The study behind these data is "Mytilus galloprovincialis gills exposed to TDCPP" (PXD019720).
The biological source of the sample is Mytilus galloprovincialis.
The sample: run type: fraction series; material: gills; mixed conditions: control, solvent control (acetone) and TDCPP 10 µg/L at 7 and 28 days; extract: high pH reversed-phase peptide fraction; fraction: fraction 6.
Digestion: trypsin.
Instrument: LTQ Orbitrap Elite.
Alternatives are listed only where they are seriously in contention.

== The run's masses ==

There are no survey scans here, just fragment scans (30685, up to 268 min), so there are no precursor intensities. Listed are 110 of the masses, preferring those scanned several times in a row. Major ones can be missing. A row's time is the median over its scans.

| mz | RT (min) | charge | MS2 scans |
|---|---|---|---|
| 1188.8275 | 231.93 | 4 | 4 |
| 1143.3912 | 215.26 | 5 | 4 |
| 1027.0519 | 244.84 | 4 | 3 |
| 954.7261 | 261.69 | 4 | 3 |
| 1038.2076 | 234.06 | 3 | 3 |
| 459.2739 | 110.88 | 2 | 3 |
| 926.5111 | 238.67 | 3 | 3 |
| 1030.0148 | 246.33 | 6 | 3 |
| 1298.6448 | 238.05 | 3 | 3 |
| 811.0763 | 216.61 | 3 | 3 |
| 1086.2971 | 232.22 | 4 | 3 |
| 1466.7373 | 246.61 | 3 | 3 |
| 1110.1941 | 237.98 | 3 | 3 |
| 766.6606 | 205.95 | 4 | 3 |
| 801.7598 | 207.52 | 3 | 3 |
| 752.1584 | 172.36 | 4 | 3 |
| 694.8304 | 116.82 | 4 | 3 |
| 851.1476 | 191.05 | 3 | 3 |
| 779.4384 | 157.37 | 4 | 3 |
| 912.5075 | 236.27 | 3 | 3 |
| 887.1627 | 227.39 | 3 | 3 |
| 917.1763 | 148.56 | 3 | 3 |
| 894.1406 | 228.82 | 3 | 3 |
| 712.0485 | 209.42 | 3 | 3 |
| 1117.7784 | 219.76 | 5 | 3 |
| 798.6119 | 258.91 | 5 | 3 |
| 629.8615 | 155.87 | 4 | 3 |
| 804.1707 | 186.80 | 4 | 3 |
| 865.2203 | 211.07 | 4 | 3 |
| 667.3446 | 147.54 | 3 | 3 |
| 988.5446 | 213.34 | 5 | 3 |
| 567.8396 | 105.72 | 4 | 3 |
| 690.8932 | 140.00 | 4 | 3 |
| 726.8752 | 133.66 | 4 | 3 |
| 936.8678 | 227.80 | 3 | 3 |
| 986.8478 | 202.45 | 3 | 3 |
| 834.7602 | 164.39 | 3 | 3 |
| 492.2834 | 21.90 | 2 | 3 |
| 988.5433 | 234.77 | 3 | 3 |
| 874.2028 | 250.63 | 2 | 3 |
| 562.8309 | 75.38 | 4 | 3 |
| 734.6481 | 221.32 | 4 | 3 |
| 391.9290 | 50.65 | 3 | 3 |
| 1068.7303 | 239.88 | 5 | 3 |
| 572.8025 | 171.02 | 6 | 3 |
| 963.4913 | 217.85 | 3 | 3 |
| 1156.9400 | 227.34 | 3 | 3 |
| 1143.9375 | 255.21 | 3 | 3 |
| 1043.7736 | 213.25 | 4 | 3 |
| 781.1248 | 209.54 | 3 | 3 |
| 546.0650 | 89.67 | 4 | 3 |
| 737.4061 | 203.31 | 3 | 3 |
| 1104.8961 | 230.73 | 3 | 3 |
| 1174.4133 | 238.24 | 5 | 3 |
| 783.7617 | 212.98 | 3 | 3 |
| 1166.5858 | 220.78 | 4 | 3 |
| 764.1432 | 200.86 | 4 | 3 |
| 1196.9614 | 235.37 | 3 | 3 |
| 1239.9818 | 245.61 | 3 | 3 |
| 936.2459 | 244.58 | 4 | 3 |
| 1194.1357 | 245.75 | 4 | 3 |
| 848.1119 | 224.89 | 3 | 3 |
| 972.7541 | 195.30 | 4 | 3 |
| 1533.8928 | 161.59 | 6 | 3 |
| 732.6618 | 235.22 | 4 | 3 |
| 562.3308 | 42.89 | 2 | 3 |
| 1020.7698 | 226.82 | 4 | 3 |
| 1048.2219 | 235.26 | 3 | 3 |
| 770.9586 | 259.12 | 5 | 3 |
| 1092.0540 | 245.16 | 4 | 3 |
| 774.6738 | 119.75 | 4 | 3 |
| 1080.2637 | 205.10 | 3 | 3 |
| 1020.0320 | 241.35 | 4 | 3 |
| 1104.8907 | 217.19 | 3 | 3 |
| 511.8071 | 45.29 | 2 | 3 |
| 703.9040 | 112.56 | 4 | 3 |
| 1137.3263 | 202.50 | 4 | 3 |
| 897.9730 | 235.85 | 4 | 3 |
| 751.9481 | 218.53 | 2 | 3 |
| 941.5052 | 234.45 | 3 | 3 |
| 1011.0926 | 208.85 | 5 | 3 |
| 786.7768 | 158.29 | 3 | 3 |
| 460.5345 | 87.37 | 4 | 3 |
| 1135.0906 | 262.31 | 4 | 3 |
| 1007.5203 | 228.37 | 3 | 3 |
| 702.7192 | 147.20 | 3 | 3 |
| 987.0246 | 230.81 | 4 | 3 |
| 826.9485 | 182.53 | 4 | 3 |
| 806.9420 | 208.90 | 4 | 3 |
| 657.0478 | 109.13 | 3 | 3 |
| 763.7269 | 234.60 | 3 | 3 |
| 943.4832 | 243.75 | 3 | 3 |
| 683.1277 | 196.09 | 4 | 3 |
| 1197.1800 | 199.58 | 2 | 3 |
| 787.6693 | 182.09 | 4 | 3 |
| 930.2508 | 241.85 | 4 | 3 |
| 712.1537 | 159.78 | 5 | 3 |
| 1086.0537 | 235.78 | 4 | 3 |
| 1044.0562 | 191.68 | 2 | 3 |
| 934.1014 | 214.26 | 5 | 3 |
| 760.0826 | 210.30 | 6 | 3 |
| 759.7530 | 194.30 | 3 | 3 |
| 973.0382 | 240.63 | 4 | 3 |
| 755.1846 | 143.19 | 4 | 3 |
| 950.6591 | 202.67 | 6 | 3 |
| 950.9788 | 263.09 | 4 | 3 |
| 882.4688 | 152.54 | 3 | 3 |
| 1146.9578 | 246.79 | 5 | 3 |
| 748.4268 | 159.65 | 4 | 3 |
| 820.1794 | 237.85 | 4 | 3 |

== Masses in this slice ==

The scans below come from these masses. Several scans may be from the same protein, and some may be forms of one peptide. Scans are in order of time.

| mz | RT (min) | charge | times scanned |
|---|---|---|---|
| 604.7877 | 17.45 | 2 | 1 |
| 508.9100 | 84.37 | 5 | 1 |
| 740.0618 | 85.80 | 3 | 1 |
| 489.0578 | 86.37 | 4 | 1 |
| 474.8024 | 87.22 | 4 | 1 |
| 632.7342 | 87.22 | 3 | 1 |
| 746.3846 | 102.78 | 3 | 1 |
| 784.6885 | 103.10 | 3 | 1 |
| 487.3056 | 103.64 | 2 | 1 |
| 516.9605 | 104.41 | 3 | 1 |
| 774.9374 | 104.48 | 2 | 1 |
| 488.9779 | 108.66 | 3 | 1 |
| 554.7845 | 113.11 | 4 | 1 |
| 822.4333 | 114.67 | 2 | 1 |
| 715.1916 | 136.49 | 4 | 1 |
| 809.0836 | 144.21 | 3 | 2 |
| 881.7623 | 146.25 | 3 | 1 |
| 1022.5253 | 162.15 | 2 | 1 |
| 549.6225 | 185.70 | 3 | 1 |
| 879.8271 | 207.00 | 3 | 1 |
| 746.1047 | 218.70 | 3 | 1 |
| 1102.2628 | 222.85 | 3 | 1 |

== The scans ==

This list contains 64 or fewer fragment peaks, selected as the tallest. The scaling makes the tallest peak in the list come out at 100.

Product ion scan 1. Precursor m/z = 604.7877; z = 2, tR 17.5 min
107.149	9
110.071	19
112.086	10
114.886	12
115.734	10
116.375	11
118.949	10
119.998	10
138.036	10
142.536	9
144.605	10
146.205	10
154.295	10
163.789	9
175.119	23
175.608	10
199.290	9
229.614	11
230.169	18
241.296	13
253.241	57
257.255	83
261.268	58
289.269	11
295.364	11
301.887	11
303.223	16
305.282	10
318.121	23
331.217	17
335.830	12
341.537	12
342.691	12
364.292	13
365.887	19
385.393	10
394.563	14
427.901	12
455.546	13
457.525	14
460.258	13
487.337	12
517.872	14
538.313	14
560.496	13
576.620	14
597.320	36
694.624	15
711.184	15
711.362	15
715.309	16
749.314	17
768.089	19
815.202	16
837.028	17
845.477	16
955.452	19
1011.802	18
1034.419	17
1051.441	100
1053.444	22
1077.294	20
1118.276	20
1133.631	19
Peptide candidates:
1. [TMT6plex]-TEHNYC[Carbamidomethyl]R: 90%
From: Uncharacterized protein (MGAL_10B067132, A0A8B6CJ24)
Annotation: 175.119 y1 | 749.314 y5 | 331.217 b1 | 460.258 b2 | 597.320 b3 | 711.362 b4 | 318.121 y2-NH3 | 303.223 a1 | 110.071 imm. H | 112.086 imm. R-NH3 | 230.169 whole tag

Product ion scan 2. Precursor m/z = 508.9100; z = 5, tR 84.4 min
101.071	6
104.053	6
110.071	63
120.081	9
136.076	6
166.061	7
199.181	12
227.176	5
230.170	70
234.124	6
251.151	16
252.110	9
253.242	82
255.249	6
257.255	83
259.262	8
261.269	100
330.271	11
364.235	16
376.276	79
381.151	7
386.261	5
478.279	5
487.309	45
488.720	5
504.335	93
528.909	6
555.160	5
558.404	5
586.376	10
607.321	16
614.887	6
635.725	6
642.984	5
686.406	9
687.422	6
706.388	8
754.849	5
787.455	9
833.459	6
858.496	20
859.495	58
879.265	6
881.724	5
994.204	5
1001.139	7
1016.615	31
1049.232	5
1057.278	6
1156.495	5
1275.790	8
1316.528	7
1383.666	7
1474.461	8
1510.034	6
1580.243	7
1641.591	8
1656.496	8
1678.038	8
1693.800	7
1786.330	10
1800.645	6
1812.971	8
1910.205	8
Peptide candidates:
1. ILHNEVLK[TMT6plex]DK[TMT6plex]GMTVQK[TMT6plex]: 90%
From: a variant or close relative of Uncharacterized protein (MGAL_10B067132, A0A8B6CJ24)
Annotation: 376.276 y1 | 504.335 y2 | 227.176 b2 | 364.235 b3 | 478.279 b4 | 607.321 b5 | 706.388 b6 | 487.309 y2-NH3 | 586.376 y3-NH3 | 687.422 y4-NH3 | 199.181 a2 | 381.151 int. HNE | 101.071 imm. Q | 104.053 imm. M | 110.071 imm. H | 230.170 whole tag

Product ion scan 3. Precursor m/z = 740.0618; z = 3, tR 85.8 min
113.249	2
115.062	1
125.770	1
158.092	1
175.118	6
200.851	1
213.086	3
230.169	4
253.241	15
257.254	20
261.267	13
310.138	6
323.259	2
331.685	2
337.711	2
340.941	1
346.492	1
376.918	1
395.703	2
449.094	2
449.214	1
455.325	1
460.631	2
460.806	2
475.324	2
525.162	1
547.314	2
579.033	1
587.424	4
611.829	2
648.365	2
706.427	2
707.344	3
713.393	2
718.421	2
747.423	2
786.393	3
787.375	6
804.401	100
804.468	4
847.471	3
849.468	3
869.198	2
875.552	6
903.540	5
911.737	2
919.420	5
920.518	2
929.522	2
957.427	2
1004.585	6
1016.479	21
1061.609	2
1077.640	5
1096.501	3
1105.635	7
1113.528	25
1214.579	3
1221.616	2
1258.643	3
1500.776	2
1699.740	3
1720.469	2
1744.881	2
Peptide candidates:
1. [TMT6plex]-K[TMT6plex]C[Carbamidomethyl]GVTTPPDPC[Carbamidomethyl]TSALR: 99%
From: Uncharacterized protein (MGAL_10B067132, A0A8B6CJ24)
Annotation: 175.118 y1 | 547.314 y5 | 707.344 y6 | 804.401 y7 | 919.420 y8 | 1016.479 y9 | 1113.528 y10 | 1214.579 y11 | 587.424 b1 | 804.468 b3 | 903.540 b4 | 1004.585 b5 | 1105.635 b6 | 158.092 y1-NH3 | 786.393 y7-H2O | 787.375 y7-NH3 | 1096.501 y10-NH3 | 875.552 a4 | 1077.640 a6 | 213.086 int. PD | 310.138 int. PPD | 230.169 whole tag

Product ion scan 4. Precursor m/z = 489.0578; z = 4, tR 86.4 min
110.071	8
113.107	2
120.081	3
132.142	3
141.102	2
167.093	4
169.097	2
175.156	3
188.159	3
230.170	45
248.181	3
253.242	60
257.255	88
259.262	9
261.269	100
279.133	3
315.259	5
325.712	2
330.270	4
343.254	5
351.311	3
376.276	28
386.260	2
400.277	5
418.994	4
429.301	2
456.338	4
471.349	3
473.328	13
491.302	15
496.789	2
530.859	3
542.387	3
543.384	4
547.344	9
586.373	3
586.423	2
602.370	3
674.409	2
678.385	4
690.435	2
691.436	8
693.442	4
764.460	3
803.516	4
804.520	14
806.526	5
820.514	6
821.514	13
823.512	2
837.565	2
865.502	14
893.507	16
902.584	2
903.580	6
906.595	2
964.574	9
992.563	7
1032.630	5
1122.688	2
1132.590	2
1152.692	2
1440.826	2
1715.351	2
Peptide candidates:
1. [TMT6plex]-ILH[Carbamidomethyl]NEVLK[TMT6plex]DK[TMT6plex]: 90%
From: a variant or close relative of Uncharacterized protein (MGAL_10B067132, A0A8B6CJ24)
Annotation: 376.276 y1 | 491.302 y2 | 530.859 y5++ | 343.254 b1 | 456.338 b2 | 325.712 b3++ | 764.460 b4 | 893.507 b5 | 992.563 b6 | 496.789 b6++ | 586.373 y6-H2O++ | 315.259 a1 | 865.502 a5 | 964.574 a6 | 110.071 imm. H | 230.170 whole tag

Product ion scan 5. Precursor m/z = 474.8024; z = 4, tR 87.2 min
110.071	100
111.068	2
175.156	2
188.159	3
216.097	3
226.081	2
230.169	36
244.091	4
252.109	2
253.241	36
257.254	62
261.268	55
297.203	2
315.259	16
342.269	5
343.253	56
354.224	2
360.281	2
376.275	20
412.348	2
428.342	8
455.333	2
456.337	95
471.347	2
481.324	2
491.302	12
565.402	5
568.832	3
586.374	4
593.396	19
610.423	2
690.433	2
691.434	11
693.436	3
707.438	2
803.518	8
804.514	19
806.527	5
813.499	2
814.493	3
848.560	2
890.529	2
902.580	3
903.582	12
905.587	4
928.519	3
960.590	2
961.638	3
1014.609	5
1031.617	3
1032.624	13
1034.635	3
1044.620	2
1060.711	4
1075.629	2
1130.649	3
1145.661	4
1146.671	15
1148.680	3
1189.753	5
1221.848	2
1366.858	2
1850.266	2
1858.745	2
Against scan 4, this peptide measures about 57.02 Da lighter. The peaks in common include that scan's b1, b2, y1 and y2. Shifted by that mass, divided by the ion's charge: that scan's b3++ to 297.203, b4 to 707.438.
Peptide candidates:
1. [TMT6plex]-ILHNEVLK[TMT6plex]DK[TMT6plex]: 99%
From: a variant or close relative of Uncharacterized protein (MGAL_10B067132, A0A8B6CJ24)
Annotation: 376.275 y1 | 491.302 y2 | 848.560 y3 | 961.638 y4 | 481.324 y4++ | 1060.711 y5 | 1189.753 y6 | 343.253 b1 | 456.337 b2 | 593.396 b3 | 297.203 b3++ | 707.438 b4 | 354.224 b4++ | 586.374 y6-H2O++ | 315.259 a1 | 428.342 a2 | 565.402 a3 | 216.097 int. NE-CO | 226.081 int. NE-H2O | 244.091 int. NE | 252.109 int. HN | 471.347 int. LK[TMT6plex] | 110.071 imm. H | 230.169 whole tag

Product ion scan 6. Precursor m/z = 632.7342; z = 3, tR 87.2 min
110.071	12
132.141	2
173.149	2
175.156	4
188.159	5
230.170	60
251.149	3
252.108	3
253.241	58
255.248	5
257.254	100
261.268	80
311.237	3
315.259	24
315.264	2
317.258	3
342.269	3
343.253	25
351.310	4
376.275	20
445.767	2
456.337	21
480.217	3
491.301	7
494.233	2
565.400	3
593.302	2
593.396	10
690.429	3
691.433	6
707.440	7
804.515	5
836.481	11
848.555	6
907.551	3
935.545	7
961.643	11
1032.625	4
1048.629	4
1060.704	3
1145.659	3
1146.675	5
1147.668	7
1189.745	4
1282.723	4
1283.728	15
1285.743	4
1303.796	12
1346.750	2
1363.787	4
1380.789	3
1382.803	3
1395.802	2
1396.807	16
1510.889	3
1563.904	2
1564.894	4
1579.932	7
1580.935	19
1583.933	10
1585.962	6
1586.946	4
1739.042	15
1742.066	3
The same neutral mass as scan 5, in a different charge state and at about the same time. Recurring here: scan 5's b3, b4, y1, y2, y3, y4, y5 and y6.
Peptide candidates:
1. [TMT6plex]-ILHNEVLK[TMT6plex]DK[TMT6plex]: 99%
From: a variant or close relative of Uncharacterized protein (MGAL_10B067132, A0A8B6CJ24)
Annotation: 376.275 y1 | 491.301 y2 | 848.555 y3 | 961.643 y4 | 1060.704 y5 | 1189.745 y6 | 1303.796 y7 | 343.253 b1 | 456.337 b2 | 593.396 b3 | 707.440 b4 | 836.481 b5 | 935.545 b6 | 1048.629 b7 | 315.259 a1 | 565.400 a3 | 907.551 a6 | 480.217 int. HNEV | 494.233 int. LHNE | 110.071 imm. H | 230.170 whole tag

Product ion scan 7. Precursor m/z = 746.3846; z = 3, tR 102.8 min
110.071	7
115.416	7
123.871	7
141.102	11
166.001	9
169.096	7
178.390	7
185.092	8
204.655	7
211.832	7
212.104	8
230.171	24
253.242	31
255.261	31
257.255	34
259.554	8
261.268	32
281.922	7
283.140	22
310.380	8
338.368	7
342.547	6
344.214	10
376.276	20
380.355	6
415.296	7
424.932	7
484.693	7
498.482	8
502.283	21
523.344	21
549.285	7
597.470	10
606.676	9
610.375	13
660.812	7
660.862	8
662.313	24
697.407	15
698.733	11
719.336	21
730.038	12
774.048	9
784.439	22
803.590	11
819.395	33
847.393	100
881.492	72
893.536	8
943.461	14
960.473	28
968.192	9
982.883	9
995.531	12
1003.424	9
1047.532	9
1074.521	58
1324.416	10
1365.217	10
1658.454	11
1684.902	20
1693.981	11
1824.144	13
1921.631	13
Peptide candidates:
1. [TMT6plex]-NSAC[Carbamidomethyl]GQLNPANPSSSFK[TMT6plex]: 99%
From: Uncharacterized protein (MGAL_10B067132, A0A8B6CJ24)
Annotation: 376.276 y1 | 523.344 y2 | 610.375 y3 | 697.407 y4 | 784.439 y5 | 881.492 y6 | 995.531 y7 | 344.214 b1 | 502.283 b3 | 662.313 b4 | 719.336 b5 | 847.393 b6 | 960.473 b7 | 1074.521 b8 | 819.395 a6 | 141.102 int. PA-CO | 169.096 int. PA | 185.092 int. PS | 212.104 int. NP | 283.140 int. NPA | 230.171 whole tag

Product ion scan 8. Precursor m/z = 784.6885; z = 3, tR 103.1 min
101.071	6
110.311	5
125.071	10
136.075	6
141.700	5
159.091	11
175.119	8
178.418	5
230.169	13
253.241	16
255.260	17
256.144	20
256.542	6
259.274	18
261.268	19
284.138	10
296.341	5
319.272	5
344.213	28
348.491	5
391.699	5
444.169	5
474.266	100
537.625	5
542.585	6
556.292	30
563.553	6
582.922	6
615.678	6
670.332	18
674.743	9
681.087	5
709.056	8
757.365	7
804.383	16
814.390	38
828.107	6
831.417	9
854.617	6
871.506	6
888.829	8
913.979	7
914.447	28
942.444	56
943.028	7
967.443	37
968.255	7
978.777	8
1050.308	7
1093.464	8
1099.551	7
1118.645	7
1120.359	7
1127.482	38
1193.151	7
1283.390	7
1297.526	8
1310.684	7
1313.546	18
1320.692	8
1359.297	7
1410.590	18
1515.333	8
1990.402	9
Peptide candidates:
1. [TMT6plex]-NPDNSGQPWC[Carbamidomethyl]YTNDPTTR: 99%
From: Uncharacterized protein (MGAL_10B067132, A0A8B6CJ24)
Annotation: 175.119 y1 | 474.266 y4 | 804.383 y7 | 967.443 y8 | 1127.482 y9 | 1313.546 y10 | 1410.590 y11 | 344.213 b1 | 556.292 b3 | 670.332 b4 | 757.365 b5 | 814.390 b6 | 942.444 b7 | 914.447 a7 | 256.144 int. PW-CO | 284.138 int. PW | 444.169 int. PWC[Carbamidomethyl] | 101.071 imm. Q | 136.075 imm. Y | 159.091 imm. W | 230.169 whole tag

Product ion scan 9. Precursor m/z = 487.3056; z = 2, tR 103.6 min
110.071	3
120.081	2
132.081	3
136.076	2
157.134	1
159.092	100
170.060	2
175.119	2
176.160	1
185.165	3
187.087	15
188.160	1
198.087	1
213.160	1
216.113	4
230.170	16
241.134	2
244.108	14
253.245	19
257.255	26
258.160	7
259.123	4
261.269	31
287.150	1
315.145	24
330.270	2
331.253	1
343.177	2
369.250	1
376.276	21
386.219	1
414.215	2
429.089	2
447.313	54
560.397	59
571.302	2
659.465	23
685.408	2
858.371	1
Peptide candidates:
1. AGWVLAK[TMT6plex]: 90%
From: ATP synthase F0 subunit 8 (A0A6C0SHV8)
Annotation: 376.276 y1 | 447.313 y2 | 560.397 y3 | 659.465 y4 | 315.145 b3 | 414.215 b4 | 287.150 a3 | 386.219 a4 | 185.165 int. VL-CO | 213.160 int. VL | 216.113 int. GW-CO | 244.108 int. GW | 343.177 int. GWV | 159.092 imm. W | 230.170 whole tag

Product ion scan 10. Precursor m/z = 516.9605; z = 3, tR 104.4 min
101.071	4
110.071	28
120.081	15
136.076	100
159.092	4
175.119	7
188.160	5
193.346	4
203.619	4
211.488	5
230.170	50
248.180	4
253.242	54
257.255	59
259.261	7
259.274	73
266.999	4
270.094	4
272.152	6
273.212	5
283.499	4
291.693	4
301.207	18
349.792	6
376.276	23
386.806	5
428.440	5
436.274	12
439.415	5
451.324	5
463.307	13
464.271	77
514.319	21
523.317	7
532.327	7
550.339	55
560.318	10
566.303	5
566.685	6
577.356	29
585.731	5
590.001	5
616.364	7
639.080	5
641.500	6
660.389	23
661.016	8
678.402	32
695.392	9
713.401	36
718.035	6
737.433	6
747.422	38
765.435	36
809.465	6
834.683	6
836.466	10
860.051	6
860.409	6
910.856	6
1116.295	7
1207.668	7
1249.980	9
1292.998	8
Peptide candidates:
1. [TMT6plex]-AYLTSAYSSK[TMT6plex]: 99%
From: ATP synthase F0 subunit 8 (A0A6C0SHV8)
Annotation: 376.276 y1 | 463.307 y2 | 550.339 y3 | 713.401 y4 | 301.207 b1 | 464.271 b2 | 577.356 b3 | 678.402 b4 | 765.435 b5 | 836.466 b6 | 532.327 y3-H2O | 695.392 y4-H2O | 660.389 b4-H2O | 747.422 b5-H2O | 273.212 a1 | 436.274 a2 | 136.076 imm. Y | 230.170 whole tag

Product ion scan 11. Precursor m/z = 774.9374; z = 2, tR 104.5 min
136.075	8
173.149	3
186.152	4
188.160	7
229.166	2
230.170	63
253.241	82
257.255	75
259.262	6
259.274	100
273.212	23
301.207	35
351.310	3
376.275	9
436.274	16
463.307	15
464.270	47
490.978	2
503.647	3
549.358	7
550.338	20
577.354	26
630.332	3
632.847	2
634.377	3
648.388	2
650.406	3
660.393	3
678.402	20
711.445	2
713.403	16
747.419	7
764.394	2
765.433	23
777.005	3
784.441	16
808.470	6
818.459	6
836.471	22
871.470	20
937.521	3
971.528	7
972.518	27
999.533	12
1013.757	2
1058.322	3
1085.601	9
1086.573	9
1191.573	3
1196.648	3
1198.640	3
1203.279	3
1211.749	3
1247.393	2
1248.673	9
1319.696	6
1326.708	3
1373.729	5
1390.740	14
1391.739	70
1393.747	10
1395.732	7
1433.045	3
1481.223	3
The same neutral mass as scan 10, in a different charge state and at about the same time. Shared peaks include that scan's b3, b4, b5, b6, y1, y2, y3 and y4.
Peptide candidates:
1. [TMT6plex]-AYLTSAYSSK[TMT6plex]: 99%
From: ATP synthase F0 subunit 8 (A0A6C0SHV8)
Annotation: 376.275 y1 | 463.307 y2 | 550.338 y3 | 713.403 y4 | 784.441 y5 | 871.470 y6 | 972.518 y7 | 1085.601 y8 | 1248.673 y9 | 301.207 b1 | 464.270 b2 | 577.354 b3 | 678.402 b4 | 765.433 b5 | 836.471 b6 | 999.533 b7 | 1086.573 b8 | 660.393 b4-H2O | 747.419 b5-H2O | 818.459 b6-H2O | 273.212 a1 | 436.274 a2 | 549.358 a3 | 650.406 a4 | 808.470 a6 | 136.075 imm. Y | 230.170 whole tag

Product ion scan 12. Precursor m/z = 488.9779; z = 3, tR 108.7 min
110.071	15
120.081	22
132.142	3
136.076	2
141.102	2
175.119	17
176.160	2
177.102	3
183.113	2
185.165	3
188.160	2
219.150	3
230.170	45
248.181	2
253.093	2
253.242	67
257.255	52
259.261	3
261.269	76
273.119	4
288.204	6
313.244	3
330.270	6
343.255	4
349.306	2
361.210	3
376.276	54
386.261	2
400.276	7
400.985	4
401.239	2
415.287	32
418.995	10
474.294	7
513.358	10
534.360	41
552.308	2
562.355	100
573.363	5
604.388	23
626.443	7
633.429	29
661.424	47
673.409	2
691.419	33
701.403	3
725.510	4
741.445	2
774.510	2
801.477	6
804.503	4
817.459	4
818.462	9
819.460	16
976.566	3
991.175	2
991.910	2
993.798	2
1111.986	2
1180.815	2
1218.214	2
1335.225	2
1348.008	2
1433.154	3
Peptide candidates:
1. K[TMT6plex]GFVLSDIK[TMT6plex]: 95%
From: Uncharacterized protein (MGAL_10B067132, A0A8B6CJ24)
Annotation: 376.276 y1 | 604.388 y3 | 691.419 y4 | 804.503 y5 | 415.287 b2 | 562.355 b3 | 661.424 b4 | 774.510 b5 | 976.566 b7 | 673.409 y4-H2O | 330.270 a1 | 534.360 a3 | 633.429 a4 | 120.081 imm. F | 230.170 whole tag

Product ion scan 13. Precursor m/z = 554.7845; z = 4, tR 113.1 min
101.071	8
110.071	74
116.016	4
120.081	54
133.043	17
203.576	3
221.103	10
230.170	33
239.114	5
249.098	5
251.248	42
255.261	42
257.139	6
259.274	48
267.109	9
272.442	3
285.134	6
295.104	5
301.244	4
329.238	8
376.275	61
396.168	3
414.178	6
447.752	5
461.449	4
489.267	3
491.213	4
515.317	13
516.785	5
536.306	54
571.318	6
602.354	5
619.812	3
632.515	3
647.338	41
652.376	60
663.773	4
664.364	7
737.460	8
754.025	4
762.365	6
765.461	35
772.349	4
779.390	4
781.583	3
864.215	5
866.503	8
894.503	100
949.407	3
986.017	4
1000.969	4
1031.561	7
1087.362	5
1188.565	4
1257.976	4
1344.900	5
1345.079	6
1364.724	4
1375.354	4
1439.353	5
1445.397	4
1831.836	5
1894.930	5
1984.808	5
Peptide candidates:
1. [TMT6plex]-VWHIEHFVC[Carbamidomethyl]DQC[Carbamidomethyl]K[TMT6plex]: 99%
From: LIM zinc-binding domain-containing protein (MGAL_10B092248A, A0A8B6FBW2)
Annotation: 376.275 y1 | 536.306 y2 | 664.364 y3 | 779.390 y4 | 329.238 b1 | 515.317 b2 | 652.376 b3 | 765.461 b4 | 894.503 b5 | 447.752 b5++ | 1031.561 b6 | 647.338 y3-NH3 | 762.365 y4-NH3 | 301.244 a1 | 737.460 a4 | 866.503 a5 | 239.114 int. EH-CO | 249.098 int. EH-H2O | 257.139 int. HF-CO | 267.109 int. EH | 285.134 int. HF | 396.168 int. EHF-H2O | 414.178 int. EHF | 101.071 imm. Q | 110.071 imm. H | 120.081 imm. F | 133.043 imm. C(cam) | 230.170 whole tag

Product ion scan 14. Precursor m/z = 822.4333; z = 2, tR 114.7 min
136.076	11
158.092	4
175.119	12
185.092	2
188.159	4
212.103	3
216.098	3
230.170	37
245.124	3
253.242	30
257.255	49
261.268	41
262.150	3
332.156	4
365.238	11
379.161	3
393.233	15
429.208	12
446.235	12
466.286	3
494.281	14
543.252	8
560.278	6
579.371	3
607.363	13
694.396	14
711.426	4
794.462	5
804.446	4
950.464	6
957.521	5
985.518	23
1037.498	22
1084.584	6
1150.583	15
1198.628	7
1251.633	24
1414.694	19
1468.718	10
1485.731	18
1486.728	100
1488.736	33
Peptide candidates:
1. [TMT6plex]-YTLSQYVNPSSR: 99%
From: Uncharacterized protein (MGAL_10B067132, A0A8B6CJ24)
Annotation: 175.119 y1 | 262.150 y2 | 446.235 y4 | 560.278 y5 | 950.464 y8 | 1037.498 y9 | 1150.583 y10 | 1251.633 y11 | 393.233 b1 | 494.281 b2 | 607.363 b3 | 694.396 b4 | 985.518 b6 | 1084.584 b7 | 1198.628 b8 | 158.092 y1-NH3 | 245.124 y2-NH3 | 332.156 y3-NH3 | 429.208 y4-NH3 | 543.252 y5-NH3 | 804.446 b5-H2O | 365.238 a1 | 466.286 a2 | 579.371 a3 | 957.521 a6 | 185.092 int. PS | 212.103 int. NP | 216.098 int. SQ | 379.161 int. SQY | 136.076 imm. Y | 230.170 whole tag

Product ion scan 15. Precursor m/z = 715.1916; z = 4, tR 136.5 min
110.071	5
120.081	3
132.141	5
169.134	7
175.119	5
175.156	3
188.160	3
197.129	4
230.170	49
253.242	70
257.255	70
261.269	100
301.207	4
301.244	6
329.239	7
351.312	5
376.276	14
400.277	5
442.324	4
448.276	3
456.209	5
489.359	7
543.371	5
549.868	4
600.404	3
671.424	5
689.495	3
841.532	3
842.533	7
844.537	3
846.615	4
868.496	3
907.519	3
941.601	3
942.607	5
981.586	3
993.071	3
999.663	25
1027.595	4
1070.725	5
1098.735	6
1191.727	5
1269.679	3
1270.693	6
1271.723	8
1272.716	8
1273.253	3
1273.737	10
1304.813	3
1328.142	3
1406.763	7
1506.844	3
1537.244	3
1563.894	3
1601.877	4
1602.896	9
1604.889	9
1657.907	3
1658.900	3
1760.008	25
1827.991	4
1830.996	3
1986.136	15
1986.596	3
Peptide candidates:
1. [TMT6plex]-AVK[TMT6plex]LEVPVGSN[Deamidated]LTEDK[TMT6plex]IK[TMT6plex]: 90%
From: ATP-citrate synthase (MGAL_10B008351, A0A8B6DV70)
Annotation: 376.276 y1 | 489.359 y2 | 846.615 y3 | 1191.727 y6 | 1304.813 y7 | 1563.894 y10 | 1760.008 y12 | 301.207 b1 | 400.277 b2 | 999.663 b5 | 1098.735 b6 | 549.868 b6++ | 1070.725 a6 | 230.170 whole tag

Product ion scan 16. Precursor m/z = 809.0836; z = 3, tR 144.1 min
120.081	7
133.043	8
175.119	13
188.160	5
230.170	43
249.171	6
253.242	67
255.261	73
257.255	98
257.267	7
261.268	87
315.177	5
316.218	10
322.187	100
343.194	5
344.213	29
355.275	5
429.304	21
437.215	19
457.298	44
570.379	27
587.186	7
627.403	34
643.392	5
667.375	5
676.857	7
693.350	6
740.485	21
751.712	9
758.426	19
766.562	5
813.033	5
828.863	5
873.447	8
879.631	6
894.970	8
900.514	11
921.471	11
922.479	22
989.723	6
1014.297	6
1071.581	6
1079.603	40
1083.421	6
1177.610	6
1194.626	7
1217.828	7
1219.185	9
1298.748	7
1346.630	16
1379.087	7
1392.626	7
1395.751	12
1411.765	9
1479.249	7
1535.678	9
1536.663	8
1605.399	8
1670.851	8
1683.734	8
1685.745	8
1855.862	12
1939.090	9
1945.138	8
Peptide candidates:
1. [TMT6plex]-NLIGLC[Carbamidomethyl]GNC[Carbamidomethyl]N[Deamidated]GIK[TMT6plex]DDFR: 99%
From: Uncharacterized protein (MGAL_10B067132, A0A8B6CJ24)
Annotation: 175.119 y1 | 322.187 y2 | 437.215 y3 | 1079.603 y7 | 1194.626 y8 | 1685.745 y12 | 1855.862 y14 | 344.213 b1 | 457.298 b2 | 570.379 b3 | 627.403 b4 | 740.485 b5 | 900.514 b6 | 1071.581 b8 | 1346.630 b10 | 1177.610 y8-NH3 | 316.218 a1 | 429.304 a2 | 643.392 int. N[Deamidated]GIK[TMT6plex] | 120.081 imm. F | 133.043 imm. C(cam) | 230.170 whole tag

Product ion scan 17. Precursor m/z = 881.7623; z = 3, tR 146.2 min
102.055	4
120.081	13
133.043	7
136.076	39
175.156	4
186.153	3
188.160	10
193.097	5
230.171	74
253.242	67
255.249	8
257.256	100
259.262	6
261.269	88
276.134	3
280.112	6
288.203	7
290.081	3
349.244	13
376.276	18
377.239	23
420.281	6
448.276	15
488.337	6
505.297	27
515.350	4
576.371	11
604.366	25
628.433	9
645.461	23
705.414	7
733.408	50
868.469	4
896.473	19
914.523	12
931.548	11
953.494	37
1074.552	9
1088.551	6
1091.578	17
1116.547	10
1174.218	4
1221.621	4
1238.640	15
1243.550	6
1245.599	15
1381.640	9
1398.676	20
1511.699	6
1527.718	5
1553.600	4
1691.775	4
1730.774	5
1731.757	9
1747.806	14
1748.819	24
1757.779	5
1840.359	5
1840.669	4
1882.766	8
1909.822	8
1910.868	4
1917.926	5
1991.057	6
Peptide candidates:
1. [TMT6plex]-FAGVEYGYEC[Carbamidomethyl]FC[Carbamidomethyl]GNDLRK[TMT6plex]: 99%
From: a variant or close relative of Uncharacterized protein (MGAL_10B067132, A0A8B6CJ24)
Annotation: 376.276 y1 | 645.461 y3 | 931.548 y6 | 1091.578 y7 | 1238.640 y8 | 1398.676 y9 | 1527.718 y10 | 1747.806 y12 | 1910.868 y13 | 377.239 b1 | 448.276 b2 | 505.297 b3 | 604.366 b4 | 733.408 b5 | 896.473 b6 | 953.494 b7 | 1116.547 b8 | 1245.599 b9 | 515.350 y2-NH3 | 628.433 y3-NH3 | 914.523 y6-NH3 | 1074.552 y7-NH3 | 1221.621 y8-NH3 | 1381.640 y9-NH3 | 1730.774 y12-NH3 | 349.244 a1 | 420.281 a2 | 576.371 a4 | 705.414 a5 | 290.081 int. EC[Carbamidomethyl] | 102.055 imm. E | 120.081 imm. F | 133.043 imm. C(cam) | 136.076 imm. Y | 230.171 whole tag | 1748.819 y12 13C

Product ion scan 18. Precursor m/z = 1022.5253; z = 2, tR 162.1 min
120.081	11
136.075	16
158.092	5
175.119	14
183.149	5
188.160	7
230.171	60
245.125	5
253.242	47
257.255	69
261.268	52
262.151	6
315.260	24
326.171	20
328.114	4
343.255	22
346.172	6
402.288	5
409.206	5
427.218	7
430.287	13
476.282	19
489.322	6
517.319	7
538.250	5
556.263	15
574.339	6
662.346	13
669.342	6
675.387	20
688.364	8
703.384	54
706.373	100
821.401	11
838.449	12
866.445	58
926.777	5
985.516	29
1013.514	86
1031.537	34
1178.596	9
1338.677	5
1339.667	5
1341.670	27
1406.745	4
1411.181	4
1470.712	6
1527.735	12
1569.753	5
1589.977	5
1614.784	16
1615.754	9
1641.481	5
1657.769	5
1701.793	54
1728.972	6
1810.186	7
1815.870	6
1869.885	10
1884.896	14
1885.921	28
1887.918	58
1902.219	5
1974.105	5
Peptide candidates:
1. [TMT6plex]-LSSGEYFPIDTEITSR: 99%
From: Uncharacterized protein (MGAL_10B067132, A0A8B6CJ24)
Annotation: 175.119 y1 | 262.151 y2 | 476.282 y4 | 706.373 y6 | 821.401 y7 | 1031.537 y9 | 1178.596 y10 | 1341.670 y11 | 1470.712 y12 | 1527.735 y13 | 1701.793 y15 | 343.255 b1 | 430.287 b2 | 517.319 b3 | 574.339 b4 | 703.384 b5 | 866.445 b6 | 1013.514 b7 | 1338.677 b10 | 158.092 y1-NH3 | 245.125 y2-NH3 | 346.172 y3-NH3 | 688.364 y6-H2O | 315.260 a1 | 402.288 a2 | 489.322 a3 | 675.387 a5 | 838.449 a6 | 985.516 a7 | 326.171 int. PID | 427.218 int. PIDT | 556.263 int. PIDTE | 669.342 int. PIDTEI | 120.081 imm. F | 136.075 imm. Y | 230.171 whole tag

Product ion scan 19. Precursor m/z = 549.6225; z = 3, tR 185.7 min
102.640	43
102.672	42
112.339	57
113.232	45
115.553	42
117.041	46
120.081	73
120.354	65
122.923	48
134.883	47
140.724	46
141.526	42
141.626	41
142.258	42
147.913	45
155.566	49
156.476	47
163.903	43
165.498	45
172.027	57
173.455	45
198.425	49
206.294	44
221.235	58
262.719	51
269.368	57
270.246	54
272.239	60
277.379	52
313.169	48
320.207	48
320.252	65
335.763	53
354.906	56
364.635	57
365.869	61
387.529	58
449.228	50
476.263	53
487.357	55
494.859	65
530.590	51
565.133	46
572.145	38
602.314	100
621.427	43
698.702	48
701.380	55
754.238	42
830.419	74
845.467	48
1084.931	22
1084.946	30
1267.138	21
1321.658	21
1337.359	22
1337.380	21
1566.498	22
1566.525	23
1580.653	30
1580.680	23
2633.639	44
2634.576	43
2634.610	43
Peptide candidates:
1. [TMT6plex]-WGEVEFPPPFGR: 90%
From: ATP-citrate synthase (MGAL_10B008351, A0A8B6DV70)
Annotation: 476.263 y4 | 602.314 b3 | 701.380 b4 | 830.419 b5 | 120.081 imm. F

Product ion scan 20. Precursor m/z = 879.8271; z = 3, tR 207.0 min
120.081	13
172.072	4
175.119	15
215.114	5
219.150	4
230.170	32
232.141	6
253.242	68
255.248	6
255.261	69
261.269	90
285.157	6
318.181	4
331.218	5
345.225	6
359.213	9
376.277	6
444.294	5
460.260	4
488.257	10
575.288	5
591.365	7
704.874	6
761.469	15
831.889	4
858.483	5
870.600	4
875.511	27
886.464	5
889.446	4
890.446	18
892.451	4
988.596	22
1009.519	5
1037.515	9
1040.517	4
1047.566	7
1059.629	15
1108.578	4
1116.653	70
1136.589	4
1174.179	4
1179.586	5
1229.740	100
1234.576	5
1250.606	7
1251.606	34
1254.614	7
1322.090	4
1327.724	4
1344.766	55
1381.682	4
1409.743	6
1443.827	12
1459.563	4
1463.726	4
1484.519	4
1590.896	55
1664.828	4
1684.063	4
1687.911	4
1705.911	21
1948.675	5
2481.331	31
Peptide candidates:
1. [TMT6plex]-EESK[TMT6plex]DFVDIGALNGLFVLGR: 99%
From: ATP-citrate synthase (MGAL_10B008351, A0A8B6DV70)
Annotation: 175.119 y1 | 232.141 y2 | 345.225 y3 | 444.294 y4 | 591.365 y5 | 761.469 y7 | 875.511 y8 | 988.596 y9 | 1059.629 y10 | 1116.653 y11 | 1229.740 y12 | 1344.766 y13 | 1443.827 y14 | 1590.896 y15 | 359.213 b1 | 488.257 b2 | 575.288 b3 | 1047.566 b5 | 704.874 b8++ | 215.114 y2-NH3 | 858.483 y8-NH3 | 1687.911 y16-H2O | 331.218 a1 | 460.260 a2 | 172.072 int. NG | 285.157 int. LNG | 318.181 int. GLF | 120.081 imm. F | 230.170 whole tag

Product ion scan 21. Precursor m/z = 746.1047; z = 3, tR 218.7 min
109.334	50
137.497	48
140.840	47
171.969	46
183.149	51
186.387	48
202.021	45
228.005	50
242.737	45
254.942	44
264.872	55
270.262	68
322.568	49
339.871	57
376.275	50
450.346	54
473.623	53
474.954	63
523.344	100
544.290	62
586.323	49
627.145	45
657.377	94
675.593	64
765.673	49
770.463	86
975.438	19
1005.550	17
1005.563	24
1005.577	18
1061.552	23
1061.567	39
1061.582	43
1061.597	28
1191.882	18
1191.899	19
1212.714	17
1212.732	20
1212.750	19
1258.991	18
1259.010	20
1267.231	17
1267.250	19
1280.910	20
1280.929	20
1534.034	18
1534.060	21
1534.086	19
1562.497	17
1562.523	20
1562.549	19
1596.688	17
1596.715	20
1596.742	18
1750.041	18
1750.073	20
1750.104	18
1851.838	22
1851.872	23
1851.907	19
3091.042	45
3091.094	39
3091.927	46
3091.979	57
Peptide candidates:
1. [TMT6plex]-GQELLYAGIPITDIFK[TMT6plex]: 90%
From: ATP-citrate synthase (MGAL_10B008351, A0A8B6DV70)
Annotation: 376.275 y1 | 523.344 y2 | 544.290 b3 | 657.377 b4 | 770.463 b5 | 1061.582 b8

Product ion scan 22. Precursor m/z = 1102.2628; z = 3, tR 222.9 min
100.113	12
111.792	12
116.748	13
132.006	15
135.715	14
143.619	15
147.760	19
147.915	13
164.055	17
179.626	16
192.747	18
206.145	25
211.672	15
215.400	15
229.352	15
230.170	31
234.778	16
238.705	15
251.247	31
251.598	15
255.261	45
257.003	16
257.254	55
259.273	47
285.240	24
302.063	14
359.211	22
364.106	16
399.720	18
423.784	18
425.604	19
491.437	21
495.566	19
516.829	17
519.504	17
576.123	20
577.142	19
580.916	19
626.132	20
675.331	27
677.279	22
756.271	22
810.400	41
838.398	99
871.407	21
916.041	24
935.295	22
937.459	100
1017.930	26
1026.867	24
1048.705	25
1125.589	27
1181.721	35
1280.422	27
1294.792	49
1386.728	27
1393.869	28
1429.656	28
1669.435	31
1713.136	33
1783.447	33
Peptide candidates:
1. [TMT6plex]-EVGC[Carbamidomethyl]YVPTSFDELGQVIGDLYK[TMT6plex]K[TMT6plex]: 90%
From: ATP-citrate synthase (MGAL_10B008351, A0A8B6DV70)
Annotation: 1181.721 y6 | 1294.792 y7 | 1393.869 y8 | 359.211 b1 | 675.331 b4 | 838.398 b5 | 937.459 b6 | 1386.728 y20-H2O++ | 810.400 a5 | 230.170 whole tag

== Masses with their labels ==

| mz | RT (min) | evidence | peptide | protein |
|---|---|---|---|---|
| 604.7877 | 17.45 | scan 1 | [TMT6plex]-TEHNYC[Carbamidomethyl]R | Uncharacterized protein (A0A8B6CJ24) |
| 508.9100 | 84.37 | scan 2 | ILHNEVLK[TMT6plex]DK[TMT6plex]GMTVQK[TMT6plex] | a variant or close relative of Uncharacterized protein (A0A8B6CJ24) |
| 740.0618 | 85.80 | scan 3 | [TMT6plex]-K[TMT6plex]C[Carbamidomethyl]GVTTPPDPC[Carbamidomethyl]TSALR | Uncharacterized protein (A0A8B6CJ24) |
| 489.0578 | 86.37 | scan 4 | [TMT6plex]-ILH[Carbamidomethyl]NEVLK[TMT6plex]DK[TMT6plex] | a variant or close relative of Uncharacterized protein (A0A8B6CJ24) |
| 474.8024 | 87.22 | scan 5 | [TMT6plex]-ILHNEVLK[TMT6plex]DK[TMT6plex] | a variant or close relative of Uncharacterized protein (A0A8B6CJ24) |
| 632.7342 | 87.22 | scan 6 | [TMT6plex]-ILHNEVLK[TMT6plex]DK[TMT6plex] | a variant or close relative of Uncharacterized protein (A0A8B6CJ24) |
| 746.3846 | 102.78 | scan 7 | [TMT6plex]-NSAC[Carbamidomethyl]GQLNPANPSSSFK[TMT6plex] | Uncharacterized protein (A0A8B6CJ24) |
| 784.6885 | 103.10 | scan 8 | [TMT6plex]-NPDNSGQPWC[Carbamidomethyl]YTNDPTTR | Uncharacterized protein (A0A8B6CJ24) |
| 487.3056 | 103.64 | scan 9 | AGWVLAK[TMT6plex] | ATP synthase F0 subunit 8 (A0A6C0SHV8) |
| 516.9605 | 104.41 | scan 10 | [TMT6plex]-AYLTSAYSSK[TMT6plex] | ATP synthase F0 subunit 8 (A0A6C0SHV8) |
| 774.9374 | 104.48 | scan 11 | [TMT6plex]-AYLTSAYSSK[TMT6plex] | ATP synthase F0 subunit 8 (A0A6C0SHV8) |
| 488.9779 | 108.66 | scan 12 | K[TMT6plex]GFVLSDIK[TMT6plex] | Uncharacterized protein (A0A8B6CJ24) |
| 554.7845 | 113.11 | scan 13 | [TMT6plex]-VWHIEHFVC[Carbamidomethyl]DQC[Carbamidomethyl]K[TMT6plex] | LIM zinc-binding domain-containing protein (A0A8B6FBW2) |
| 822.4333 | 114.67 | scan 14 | [TMT6plex]-YTLSQYVNPSSR | Uncharacterized protein (A0A8B6CJ24) |
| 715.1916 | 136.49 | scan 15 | [TMT6plex]-AVK[TMT6plex]LEVPVGSN[Deamidated]LTEDK[TMT6plex]IK[TMT6plex] | ATP-citrate synthase (A0A8B6DV70) |
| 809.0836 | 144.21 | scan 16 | [TMT6plex]-NLIGLC[Carbamidomethyl]GNC[Carbamidomethyl]N[Deamidated]GIK[TMT6plex]DDFR | Uncharacterized protein (A0A8B6CJ24) |
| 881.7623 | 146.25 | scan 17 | [TMT6plex]-FAGVEYGYEC[Carbamidomethyl]FC[Carbamidomethyl]GNDLRK[TMT6plex] | a variant or close relative of Uncharacterized protein (A0A8B6CJ24) |
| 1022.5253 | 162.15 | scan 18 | [TMT6plex]-LSSGEYFPIDTEITSR | Uncharacterized protein (A0A8B6CJ24) |
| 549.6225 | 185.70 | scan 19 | [TMT6plex]-WGEVEFPPPFGR | ATP-citrate synthase (A0A8B6DV70) |
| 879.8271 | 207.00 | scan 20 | [TMT6plex]-EESK[TMT6plex]DFVDIGALNGLFVLGR | ATP-citrate synthase (A0A8B6DV70) |
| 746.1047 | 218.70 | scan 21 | [TMT6plex]-GQELLYAGIPITDIFK[TMT6plex] | ATP-citrate synthase (A0A8B6DV70) |
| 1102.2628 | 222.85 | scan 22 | [TMT6plex]-EVGC[Carbamidomethyl]YVPTSFDELGQVIGDLYK[TMT6plex]K[TMT6plex] | ATP-citrate synthase (A0A8B6DV70) |

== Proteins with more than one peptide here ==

- Scans 1, 2, 3, 4, 5, 6, 7, 8, 12, 14, 16, 17 and 18: 11 peptides of Uncharacterized protein (MGAL_10B067132, A0A8B6CJ24) or of its close relatives.
- Scans 9, 10 and 11: 2 peptides of ATP synthase F0 subunit 8 (A0A6C0SHV8). These scans cover residues 56-65 and 81-87 of its 87 residues.
- Scans 15, 19, 20, 21 and 22: 5 peptides of ATP-citrate synthase (MGAL_10B008351, A0A8B6DV70). These scans cover residues 145-162, 229-240, 767-789, 835-850 and 1032-1051 of its 1095 residues.